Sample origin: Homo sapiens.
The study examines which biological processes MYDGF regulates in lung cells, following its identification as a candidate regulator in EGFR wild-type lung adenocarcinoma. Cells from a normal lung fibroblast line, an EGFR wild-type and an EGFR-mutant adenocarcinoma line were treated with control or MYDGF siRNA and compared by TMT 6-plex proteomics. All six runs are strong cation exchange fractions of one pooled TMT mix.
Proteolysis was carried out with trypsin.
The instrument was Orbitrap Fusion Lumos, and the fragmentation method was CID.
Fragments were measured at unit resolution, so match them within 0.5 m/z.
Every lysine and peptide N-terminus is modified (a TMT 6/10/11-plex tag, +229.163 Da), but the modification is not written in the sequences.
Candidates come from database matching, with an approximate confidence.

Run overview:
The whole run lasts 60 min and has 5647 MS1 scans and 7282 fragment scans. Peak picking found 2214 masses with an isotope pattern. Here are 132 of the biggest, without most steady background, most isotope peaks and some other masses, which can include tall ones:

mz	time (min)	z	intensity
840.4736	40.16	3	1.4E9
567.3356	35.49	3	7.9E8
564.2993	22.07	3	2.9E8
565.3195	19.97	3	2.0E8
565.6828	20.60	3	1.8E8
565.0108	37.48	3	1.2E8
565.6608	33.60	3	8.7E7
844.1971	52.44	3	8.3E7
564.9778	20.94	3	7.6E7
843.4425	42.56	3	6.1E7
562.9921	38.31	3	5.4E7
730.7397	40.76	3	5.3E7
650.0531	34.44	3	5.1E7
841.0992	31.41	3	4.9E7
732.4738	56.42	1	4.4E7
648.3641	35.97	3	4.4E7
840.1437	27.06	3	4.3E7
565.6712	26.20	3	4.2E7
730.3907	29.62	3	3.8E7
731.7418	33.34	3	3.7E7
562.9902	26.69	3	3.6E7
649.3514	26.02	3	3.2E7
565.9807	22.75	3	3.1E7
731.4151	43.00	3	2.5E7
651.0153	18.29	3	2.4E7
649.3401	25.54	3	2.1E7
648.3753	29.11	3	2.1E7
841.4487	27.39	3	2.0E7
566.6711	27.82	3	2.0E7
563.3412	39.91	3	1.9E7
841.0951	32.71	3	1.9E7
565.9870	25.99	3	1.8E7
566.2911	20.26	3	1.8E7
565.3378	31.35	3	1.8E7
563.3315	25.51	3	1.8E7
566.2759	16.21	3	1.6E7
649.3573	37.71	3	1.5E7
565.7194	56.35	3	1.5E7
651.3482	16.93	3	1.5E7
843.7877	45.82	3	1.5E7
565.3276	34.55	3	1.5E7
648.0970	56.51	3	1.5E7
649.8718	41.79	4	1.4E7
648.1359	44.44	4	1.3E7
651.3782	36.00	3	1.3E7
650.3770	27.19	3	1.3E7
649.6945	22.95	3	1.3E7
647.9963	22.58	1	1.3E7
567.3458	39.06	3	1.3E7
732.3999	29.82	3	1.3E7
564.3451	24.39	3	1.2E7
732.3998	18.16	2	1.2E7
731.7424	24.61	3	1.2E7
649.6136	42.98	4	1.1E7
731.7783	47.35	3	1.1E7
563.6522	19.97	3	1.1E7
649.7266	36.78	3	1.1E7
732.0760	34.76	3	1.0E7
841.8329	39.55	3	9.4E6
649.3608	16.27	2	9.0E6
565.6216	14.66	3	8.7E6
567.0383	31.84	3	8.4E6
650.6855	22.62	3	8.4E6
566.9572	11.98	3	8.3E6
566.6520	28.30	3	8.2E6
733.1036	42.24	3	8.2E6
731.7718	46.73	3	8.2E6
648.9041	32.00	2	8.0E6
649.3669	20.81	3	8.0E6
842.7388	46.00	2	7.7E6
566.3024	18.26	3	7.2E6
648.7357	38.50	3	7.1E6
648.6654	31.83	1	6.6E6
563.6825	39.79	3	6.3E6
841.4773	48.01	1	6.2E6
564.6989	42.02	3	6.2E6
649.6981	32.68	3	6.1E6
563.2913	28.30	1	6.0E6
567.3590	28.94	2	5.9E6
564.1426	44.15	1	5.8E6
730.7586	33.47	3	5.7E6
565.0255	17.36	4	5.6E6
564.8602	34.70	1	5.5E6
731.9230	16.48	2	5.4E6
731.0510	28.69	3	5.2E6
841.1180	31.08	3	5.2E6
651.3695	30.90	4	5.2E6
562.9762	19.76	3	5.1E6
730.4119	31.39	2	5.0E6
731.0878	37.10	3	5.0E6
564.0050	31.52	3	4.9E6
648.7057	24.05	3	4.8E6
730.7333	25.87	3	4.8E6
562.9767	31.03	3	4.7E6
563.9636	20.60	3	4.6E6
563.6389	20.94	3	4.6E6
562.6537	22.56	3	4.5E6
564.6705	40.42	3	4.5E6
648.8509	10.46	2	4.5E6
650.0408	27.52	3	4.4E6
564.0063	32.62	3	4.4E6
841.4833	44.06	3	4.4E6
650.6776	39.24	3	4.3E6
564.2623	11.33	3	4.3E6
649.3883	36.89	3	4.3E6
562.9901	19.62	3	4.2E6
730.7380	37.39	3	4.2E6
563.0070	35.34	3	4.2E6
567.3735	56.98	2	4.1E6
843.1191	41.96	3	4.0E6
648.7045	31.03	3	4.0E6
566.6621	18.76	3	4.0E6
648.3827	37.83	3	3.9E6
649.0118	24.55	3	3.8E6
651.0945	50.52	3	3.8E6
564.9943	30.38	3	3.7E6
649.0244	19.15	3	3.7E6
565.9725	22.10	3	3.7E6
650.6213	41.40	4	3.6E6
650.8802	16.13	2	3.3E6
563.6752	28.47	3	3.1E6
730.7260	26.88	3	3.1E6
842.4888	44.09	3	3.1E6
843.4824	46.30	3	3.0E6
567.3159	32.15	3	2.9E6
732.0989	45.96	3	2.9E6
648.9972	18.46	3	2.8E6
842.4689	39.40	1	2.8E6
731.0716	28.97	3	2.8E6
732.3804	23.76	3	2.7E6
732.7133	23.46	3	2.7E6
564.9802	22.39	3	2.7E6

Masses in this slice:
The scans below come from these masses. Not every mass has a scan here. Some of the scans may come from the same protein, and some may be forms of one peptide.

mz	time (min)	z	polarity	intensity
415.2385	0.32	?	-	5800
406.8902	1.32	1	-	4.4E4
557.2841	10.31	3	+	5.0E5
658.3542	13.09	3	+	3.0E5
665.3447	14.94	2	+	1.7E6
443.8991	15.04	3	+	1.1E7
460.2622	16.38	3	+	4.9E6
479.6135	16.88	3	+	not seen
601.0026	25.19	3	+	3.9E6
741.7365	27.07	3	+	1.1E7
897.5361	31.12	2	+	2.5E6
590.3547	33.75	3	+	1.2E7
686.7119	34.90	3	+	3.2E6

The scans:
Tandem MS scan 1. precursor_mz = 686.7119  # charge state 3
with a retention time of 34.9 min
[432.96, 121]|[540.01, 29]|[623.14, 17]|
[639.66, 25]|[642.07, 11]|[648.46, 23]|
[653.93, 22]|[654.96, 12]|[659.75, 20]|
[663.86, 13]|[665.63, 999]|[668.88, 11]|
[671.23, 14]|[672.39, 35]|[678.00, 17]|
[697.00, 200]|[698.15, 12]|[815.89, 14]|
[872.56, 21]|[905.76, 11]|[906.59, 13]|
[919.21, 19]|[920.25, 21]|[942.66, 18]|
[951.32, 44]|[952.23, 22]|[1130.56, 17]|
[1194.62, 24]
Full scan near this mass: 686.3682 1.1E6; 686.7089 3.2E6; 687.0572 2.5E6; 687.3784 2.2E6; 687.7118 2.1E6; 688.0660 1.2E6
Suggested sequence: FVM(ox)EVEVDGQKFR [90%]
Protein: Spermatid perinuclear RNA-binding protein (STRBP, Q96SI9)
Peak identities: 432.96 [y5++] | 540.01 [y7++ +VD] | 653.93 [y9++ +VE] | 1194.62 [b8]

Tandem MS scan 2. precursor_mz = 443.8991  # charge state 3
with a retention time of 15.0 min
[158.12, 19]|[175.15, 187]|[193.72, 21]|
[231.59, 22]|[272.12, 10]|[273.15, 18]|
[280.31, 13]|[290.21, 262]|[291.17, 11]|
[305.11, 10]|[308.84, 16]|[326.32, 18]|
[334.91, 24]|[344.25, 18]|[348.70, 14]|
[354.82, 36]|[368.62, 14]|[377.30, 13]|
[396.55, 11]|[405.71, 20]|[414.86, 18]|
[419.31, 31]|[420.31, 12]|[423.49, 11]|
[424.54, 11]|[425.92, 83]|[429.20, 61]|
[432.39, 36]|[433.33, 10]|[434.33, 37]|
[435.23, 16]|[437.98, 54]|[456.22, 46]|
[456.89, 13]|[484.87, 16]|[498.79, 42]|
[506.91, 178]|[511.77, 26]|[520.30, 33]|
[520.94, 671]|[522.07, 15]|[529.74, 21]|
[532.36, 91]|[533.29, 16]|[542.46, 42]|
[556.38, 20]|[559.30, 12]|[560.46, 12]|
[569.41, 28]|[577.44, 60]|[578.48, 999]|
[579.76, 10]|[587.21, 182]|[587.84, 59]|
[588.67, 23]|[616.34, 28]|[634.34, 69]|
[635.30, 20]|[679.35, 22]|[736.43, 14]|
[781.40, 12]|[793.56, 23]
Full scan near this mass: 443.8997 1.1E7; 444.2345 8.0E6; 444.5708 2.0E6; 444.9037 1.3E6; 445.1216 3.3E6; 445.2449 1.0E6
Suggested sequence: RYFGGTEDR [99%]
Protein: Fascin (FSCN1, Q16658)
Peak identities: 175.15 [y1 +R] | 290.21 [y2 +D] | 419.31 [y3 +E] | 520.30 [y4 +T] | 577.44 [y5 +G] | 634.34 [y6 +G] | 193.72 [b1++ +R] | 456.22 [b6++] | 520.94 [b7++ +E] | 578.48 [b8++ +D] | 616.34 [y6-H2O] | 532.36 [b2-NH3] | 679.35 [b3-NH3] | 569.41 [b8-H2O++] | 420.31 [y3 isotope] | 533.29 [b2-NH3 isotope] | 635.30 [y6 isotope]

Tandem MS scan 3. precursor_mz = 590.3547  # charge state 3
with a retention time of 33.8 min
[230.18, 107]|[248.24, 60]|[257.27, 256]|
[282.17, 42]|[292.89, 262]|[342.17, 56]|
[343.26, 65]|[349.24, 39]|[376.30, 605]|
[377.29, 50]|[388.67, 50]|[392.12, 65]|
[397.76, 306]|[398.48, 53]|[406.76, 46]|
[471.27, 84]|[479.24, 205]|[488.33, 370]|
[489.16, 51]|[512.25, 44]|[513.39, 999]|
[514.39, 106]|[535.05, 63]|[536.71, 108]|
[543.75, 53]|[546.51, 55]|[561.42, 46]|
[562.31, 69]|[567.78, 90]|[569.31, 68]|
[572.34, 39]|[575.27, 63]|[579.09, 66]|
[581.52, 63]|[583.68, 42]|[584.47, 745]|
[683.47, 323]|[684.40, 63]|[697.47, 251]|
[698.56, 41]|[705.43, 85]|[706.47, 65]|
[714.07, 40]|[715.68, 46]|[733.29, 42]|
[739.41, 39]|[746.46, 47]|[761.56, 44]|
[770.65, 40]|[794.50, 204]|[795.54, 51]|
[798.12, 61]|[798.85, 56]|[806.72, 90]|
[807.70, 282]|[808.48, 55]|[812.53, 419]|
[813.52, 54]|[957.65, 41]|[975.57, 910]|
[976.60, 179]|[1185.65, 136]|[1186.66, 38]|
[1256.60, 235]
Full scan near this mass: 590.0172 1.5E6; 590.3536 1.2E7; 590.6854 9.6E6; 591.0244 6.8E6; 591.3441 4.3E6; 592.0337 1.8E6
Suggested sequence: LQIVEM(diox)PLAHK [90%]
Protein: Serpin H1 (SERPINH1, P50454)
Peak identities: 376.30 [y1 +K] | 513.39 [y2 +H] | 257.27 [y2++] | 697.47 [y4 +LA] | 349.24 [y4++] | 794.50 [y5 +P] | 397.76 [y5++] | 957.65 [y6 +M(diox)] | 543.75 [y7++ +E] | 714.07 [y10++ +QIV] | 343.26 [b1 +L] | 471.27 [b2 +Q] | 683.47 [b4 +IV] | 812.53 [b5 +E] | 406.76 [b5++] | 975.57 [b6 +M(diox)] | 488.33 [b6++] | 536.71 [b7++ +P] | 1256.60 [b9 +LA] | 292.89 [y3++ or b3++] | 479.24 [y6++ or b6-H2O++] | 1185.65 [y8 or b8] | 377.29 [y1 isotope] | 514.39 [y2 isotope] | 684.40 [b4 isotope] | 698.56 [y4 isotope] | 813.52 [b5 isotope] | 976.60 [b6 isotope]

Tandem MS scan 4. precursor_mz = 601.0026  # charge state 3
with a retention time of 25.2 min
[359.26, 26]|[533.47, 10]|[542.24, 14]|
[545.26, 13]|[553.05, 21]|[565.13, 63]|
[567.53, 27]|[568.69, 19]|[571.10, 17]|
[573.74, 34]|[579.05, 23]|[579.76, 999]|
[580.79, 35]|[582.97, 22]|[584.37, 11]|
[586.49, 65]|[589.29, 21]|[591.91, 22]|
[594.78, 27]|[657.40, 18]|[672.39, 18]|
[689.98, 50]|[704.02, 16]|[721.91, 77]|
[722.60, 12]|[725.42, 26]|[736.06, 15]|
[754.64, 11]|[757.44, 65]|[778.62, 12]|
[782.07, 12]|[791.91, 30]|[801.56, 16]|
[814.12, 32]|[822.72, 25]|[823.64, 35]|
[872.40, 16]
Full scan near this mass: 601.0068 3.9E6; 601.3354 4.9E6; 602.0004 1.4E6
Suggested sequence: TPRPM(ox)TAELAEALR [99%]
Protein: Contactin-associated protein 1 (CNTNAP1, P78357)
Peak identities: 359.26 [y3 +ALR] | 721.91 [b11++] | 757.44 [b12++ +A] | 814.12 [b13++ +L]

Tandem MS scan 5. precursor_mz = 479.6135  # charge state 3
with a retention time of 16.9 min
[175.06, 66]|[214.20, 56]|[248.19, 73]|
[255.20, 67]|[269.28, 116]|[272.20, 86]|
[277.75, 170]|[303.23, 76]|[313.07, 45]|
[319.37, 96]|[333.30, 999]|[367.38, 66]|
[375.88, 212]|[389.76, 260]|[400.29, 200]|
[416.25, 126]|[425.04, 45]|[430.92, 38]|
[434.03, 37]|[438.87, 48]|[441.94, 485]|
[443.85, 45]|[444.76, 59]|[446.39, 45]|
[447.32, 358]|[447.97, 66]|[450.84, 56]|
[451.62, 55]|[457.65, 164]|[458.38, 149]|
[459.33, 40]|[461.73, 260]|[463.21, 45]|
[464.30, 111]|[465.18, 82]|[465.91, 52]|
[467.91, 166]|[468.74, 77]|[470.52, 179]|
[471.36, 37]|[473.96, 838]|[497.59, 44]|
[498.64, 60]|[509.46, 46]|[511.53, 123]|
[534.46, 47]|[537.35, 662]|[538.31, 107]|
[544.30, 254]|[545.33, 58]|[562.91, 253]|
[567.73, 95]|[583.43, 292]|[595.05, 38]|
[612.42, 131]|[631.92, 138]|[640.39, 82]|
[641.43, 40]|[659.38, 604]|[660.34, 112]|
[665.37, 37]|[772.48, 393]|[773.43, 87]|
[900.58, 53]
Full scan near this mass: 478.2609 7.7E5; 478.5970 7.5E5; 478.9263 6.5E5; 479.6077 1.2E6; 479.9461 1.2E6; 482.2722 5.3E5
Suggested sequence: AVHQIDQLQR [99%]
Protein: Max dimerization protein 1 (MXD1, Q05195)
Peak identities: 175.06 [y1 +R] | 303.23 [y2 +Q] | 416.25 [y3 +L] | 544.30 [y4 +Q] | 659.38 [y5 +D] | 772.48 [y6 +I] | 900.58 [y7 +Q] | 450.84 [y7++] | 400.29 [b2 +AV] | 537.35 [b3 +H] | 269.28 [b3++] | 665.37 [b4 +Q] | 333.30 [b4++] | 389.76 [b5++ +I] | 447.32 [b6++ +D] | 511.53 [b7++ +Q] | 567.73 [b8++ +L] | 631.92 [b9++ +Q] | 441.94 [y7-H2O++] | 473.96 [precursor-H2O+++] | 538.31 [b3 isotope] | 545.33 [y4 isotope] | 660.34 [y5 isotope] | 773.43 [y6 isotope]

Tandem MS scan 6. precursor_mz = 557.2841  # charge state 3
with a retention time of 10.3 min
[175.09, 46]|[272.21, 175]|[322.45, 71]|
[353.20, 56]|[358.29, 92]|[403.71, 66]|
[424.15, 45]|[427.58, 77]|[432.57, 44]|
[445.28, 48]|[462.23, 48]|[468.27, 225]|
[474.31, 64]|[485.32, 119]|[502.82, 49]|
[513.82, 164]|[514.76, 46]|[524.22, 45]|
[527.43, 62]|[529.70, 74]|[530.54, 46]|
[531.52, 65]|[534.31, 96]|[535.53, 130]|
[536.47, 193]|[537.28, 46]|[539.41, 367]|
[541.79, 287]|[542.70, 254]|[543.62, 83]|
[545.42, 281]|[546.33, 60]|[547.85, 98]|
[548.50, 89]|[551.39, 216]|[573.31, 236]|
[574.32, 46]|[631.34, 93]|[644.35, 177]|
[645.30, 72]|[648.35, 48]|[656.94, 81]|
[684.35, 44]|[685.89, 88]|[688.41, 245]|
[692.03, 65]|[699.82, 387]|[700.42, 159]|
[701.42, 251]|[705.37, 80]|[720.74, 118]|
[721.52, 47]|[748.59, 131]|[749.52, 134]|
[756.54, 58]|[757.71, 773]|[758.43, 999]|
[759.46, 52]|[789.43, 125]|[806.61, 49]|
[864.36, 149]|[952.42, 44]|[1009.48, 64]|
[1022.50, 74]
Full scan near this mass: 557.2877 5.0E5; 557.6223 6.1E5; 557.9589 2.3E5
Suggested sequence: GASQAGM(diox)TGYGRPR [90%]
Protein: Transgelin (TAGLN, Q01995)
Peak identities: 175.09 [y1 +R] | 272.21 [y2 +P] | 485.32 [y4 +GR] | 648.35 [y5 +Y] | 705.37 [y6 +G] | 353.20 [y6++] | 403.71 [y7++ +T] | 513.82 [y9++ +GM(diox)] | 656.94 [y12++ +SQA] | 358.29 [b2 +GA] | 445.28 [b3 +S] | 573.31 [b4 +Q] | 644.35 [b5 +A] | 701.42 [b6 +G] | 864.36 [b7 +M(diox)] | 1022.50 [b9 +TG] | 699.82 [b12++ +YGR] | 748.59 [b13++ +P] | 468.27 [y4-NH3] | 631.34 [y5-NH3] | 688.41 [y6-NH3] | 789.43 [y7-NH3] | 952.42 [y8-NH3] | 1009.48 [y9-NH3] | 684.35 [b6-NH3] | 474.31 [b8-H2O++] | 502.82 [b9-H2O++] | 551.39 [precursor-H2O+++] | 574.32 [b4 isotope] | 645.30 [b5 isotope]

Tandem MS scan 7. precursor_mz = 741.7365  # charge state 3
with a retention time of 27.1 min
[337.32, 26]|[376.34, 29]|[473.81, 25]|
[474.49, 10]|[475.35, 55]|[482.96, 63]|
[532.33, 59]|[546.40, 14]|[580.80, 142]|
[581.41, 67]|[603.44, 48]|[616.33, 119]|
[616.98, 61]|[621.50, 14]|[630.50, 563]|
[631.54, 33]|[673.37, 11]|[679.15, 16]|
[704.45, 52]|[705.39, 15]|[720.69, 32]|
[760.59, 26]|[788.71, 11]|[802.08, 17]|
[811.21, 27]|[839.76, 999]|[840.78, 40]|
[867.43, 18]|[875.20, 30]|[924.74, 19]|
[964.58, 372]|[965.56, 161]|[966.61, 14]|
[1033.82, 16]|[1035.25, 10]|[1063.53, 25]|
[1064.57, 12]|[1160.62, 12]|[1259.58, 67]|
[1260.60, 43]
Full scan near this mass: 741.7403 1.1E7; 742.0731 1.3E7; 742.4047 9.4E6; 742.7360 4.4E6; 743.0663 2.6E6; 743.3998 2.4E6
Suggested sequence: RDGDFENPVPYTGAVK [99%]
Protein: Endoplasmic reticulum resident protein 29 (ERP29, P30040)
Peak identities: 376.34 [y1 +K] | 475.35 [y2 +V] | 546.40 [y3 +A] | 603.44 [y4 +G] | 704.45 [y5 +T] | 964.58 [y7 +PY] | 482.96 [y7++] | 673.37 [b4] | 337.32 [b4++] | 1063.53 [b7 +FEN] | 1259.58 [b9 +PV] | 630.50 [b9++] | 760.59 [b11++ +PY] | 839.76 [b13++ +TG] | 875.20 [b14++ +A] | 580.80 [b8++ or y9++] | 705.39 [y5 isotope] | 965.56 [y7 isotope] | 1064.57 [b7 isotope] | 1260.60 [b9 isotope]

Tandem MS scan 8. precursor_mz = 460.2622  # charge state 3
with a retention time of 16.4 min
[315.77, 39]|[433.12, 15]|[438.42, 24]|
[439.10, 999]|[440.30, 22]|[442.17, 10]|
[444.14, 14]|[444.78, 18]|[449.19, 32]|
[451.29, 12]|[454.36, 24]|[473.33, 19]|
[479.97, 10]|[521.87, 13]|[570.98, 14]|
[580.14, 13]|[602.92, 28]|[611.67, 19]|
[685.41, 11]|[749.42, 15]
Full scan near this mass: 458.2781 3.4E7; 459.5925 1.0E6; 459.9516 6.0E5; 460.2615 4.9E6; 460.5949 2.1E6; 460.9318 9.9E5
Suggested sequence: TM(ox)AAEVLSRR [90%]
Protein: BOS complex subunit NCLN (NCLN, Q969V3)
Peak identities: 315.77 [y5++] | 602.92 [b9++] | 454.36 [precursor-H2O+++]

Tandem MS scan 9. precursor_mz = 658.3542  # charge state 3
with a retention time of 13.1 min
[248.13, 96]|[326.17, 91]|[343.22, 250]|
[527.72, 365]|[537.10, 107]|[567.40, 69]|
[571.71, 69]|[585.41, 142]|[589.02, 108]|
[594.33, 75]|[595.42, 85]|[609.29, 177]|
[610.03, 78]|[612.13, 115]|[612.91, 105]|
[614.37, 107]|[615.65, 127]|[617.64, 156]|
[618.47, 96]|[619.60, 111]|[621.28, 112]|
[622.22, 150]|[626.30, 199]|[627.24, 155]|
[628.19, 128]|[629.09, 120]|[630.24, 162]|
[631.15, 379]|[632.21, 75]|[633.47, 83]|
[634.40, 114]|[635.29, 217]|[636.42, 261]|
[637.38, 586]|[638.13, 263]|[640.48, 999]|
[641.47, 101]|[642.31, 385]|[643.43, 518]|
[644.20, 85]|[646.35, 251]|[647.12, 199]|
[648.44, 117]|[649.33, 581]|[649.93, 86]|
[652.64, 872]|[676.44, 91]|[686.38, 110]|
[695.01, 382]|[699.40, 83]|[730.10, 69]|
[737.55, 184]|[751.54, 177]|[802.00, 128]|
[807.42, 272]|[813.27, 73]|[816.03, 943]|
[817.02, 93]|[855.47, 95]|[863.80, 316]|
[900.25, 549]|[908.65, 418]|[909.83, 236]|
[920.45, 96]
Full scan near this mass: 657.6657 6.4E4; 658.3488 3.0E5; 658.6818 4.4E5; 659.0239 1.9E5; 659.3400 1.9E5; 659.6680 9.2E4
Suggested sequence: GRLSTQSNSNNIEPAR [99%]
Protein: E3 ubiquitin-protein ligase TRIP12 (TRIP12, Q14669)
Peak identities: 343.22 [y3 +PAR] | 585.41 [y5 +IE] | 699.40 [y6 +N] | 813.27 [y7 +N] | 615.65 [y11++] | 643.43 [b4] | 638.13 [b10++] | 695.01 [b11++ +N] | 751.54 [b12++ +I] | 816.03 [b13++ +E] | 900.25 [b15++ +PA] | 326.17 [y3-NH3] | 567.40 [y5-H2O] | 571.71 [b9-H2O++] | 855.47 [b6-NH3 or b14-H2O++] | 652.64 [precursor-H2O+++]

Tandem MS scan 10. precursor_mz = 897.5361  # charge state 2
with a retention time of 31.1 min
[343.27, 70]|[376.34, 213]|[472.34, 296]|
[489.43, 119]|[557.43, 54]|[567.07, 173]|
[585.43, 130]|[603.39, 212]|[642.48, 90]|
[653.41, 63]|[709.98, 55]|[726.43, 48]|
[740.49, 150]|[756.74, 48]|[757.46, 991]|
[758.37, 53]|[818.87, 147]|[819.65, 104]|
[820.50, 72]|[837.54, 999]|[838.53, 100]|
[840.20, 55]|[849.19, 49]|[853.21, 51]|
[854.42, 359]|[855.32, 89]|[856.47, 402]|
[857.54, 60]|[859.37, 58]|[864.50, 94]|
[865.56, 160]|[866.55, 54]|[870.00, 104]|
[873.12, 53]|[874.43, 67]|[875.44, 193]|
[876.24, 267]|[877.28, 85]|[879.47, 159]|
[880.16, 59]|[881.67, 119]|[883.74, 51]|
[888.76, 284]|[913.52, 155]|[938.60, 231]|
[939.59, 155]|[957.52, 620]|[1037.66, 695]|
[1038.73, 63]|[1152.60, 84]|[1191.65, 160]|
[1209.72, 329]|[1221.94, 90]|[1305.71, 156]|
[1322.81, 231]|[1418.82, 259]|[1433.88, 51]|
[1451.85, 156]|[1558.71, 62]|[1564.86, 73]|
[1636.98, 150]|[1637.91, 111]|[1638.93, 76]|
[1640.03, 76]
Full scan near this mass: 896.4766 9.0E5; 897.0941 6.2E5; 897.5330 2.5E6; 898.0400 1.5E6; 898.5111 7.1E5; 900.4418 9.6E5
Suggested sequence: IELGDVTPHNIK [99%]
Protein: N-alpha-acetyltransferase 50 (NAA50, Q9GZZ1)
Peak identities: 376.34 [y1 +K] | 489.43 [y2 +I] | 603.39 [y3 +N] | 740.49 [y4 +H] | 837.54 [y5 +P] | 938.60 [y6 +T] | 1037.66 [y7 +V] | 1152.60 [y8 +D] | 1209.72 [y9 +G] | 1322.81 [y10 +L] | 1451.85 [y11 +E] | 726.43 [y11++] | 343.27 [b1 +I] | 472.34 [b2 +E] | 585.43 [b3 +L] | 642.48 [b4 +G] | 757.46 [b5 +D] | 856.47 [b6 +V] | 957.52 [b7 +T] | 1191.65 [b9 +PH] | 1305.71 [b10 +N] | 1418.82 [b11 +I] | 709.98 [b11++] | 1433.88 [y11-H2O] | 557.43 [a3] | 888.76 [precursor-H2O++] | 758.37 [b5 isotope] | 857.54 [b6 isotope] | 1038.73 [y7 isotope]

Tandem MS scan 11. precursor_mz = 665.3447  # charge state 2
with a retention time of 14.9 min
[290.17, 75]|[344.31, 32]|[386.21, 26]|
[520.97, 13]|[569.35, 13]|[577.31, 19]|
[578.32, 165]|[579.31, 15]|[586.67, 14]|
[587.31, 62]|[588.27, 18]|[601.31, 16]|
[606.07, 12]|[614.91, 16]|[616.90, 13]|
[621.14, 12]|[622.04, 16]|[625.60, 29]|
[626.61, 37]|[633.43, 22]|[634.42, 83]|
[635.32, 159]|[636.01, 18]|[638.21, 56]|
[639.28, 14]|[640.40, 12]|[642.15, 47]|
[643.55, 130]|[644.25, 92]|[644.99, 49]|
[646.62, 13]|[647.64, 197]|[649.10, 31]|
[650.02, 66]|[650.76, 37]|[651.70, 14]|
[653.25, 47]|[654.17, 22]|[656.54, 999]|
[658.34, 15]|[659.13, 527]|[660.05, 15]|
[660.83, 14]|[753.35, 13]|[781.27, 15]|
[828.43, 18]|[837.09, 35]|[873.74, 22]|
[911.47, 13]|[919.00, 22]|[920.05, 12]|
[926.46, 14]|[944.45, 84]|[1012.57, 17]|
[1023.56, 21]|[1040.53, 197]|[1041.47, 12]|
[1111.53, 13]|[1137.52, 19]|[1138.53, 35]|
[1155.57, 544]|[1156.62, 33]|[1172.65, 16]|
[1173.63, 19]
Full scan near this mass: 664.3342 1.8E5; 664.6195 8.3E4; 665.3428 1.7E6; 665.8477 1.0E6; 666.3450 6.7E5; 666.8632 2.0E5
Same neutral mass as scan 2, at another charge and at about the same time. The peaks in common include scan 2's b8++, y2 and y6.
Suggested sequence: RYFGGTEDR [99%]
Protein: Fascin (FSCN1, Q16658)
Peak identities: 290.17 [y2 +DR] | 634.42 [y6] | 944.45 [y8 +YF] | 386.21 [b1 +R] | 1040.53 [b7] | 1155.57 [b8 +D] | 578.32 [b8++] | 1023.56 [b7-NH3] | 1138.53 [b8-NH3] | 656.54 [precursor-H2O++] | 1041.47 [b7 isotope] | 1156.62 [b8 isotope]

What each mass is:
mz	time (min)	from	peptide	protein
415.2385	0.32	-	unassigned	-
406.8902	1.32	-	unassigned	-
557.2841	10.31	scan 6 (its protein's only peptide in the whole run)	GASQAGM(diox)TGYGRPR	TAGLN (rests on one peptide)
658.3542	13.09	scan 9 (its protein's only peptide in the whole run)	GRLSTQSNSNNIEPAR	TRIP12 (rests on one peptide)
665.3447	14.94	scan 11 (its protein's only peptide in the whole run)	RYFGGTEDR	FSCN1 (rests on one peptide)
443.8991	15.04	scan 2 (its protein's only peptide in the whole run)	RYFGGTEDR	FSCN1 (rests on one peptide)
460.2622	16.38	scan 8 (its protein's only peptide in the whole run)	TM(ox)AAEVLSRR	NCLN (rests on one peptide)
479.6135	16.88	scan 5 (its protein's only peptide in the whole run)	AVHQIDQLQR	MXD1 (rests on one peptide)
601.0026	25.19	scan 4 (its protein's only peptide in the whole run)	TPRPM(ox)TAELAEALR	CNTNAP1 (rests on one peptide)
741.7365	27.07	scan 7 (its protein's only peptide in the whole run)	RDGDFENPVPYTGAVK	ERP29 (rests on one peptide)
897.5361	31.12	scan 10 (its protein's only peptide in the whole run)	IELGDVTPHNIK	NAA50 (rests on one peptide)
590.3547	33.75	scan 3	LQIVEM(diox)PLAHK	SERPINH1
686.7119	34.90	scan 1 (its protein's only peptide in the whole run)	FVM(ox)EVEVDGQKFR	STRBP (rests on one peptide)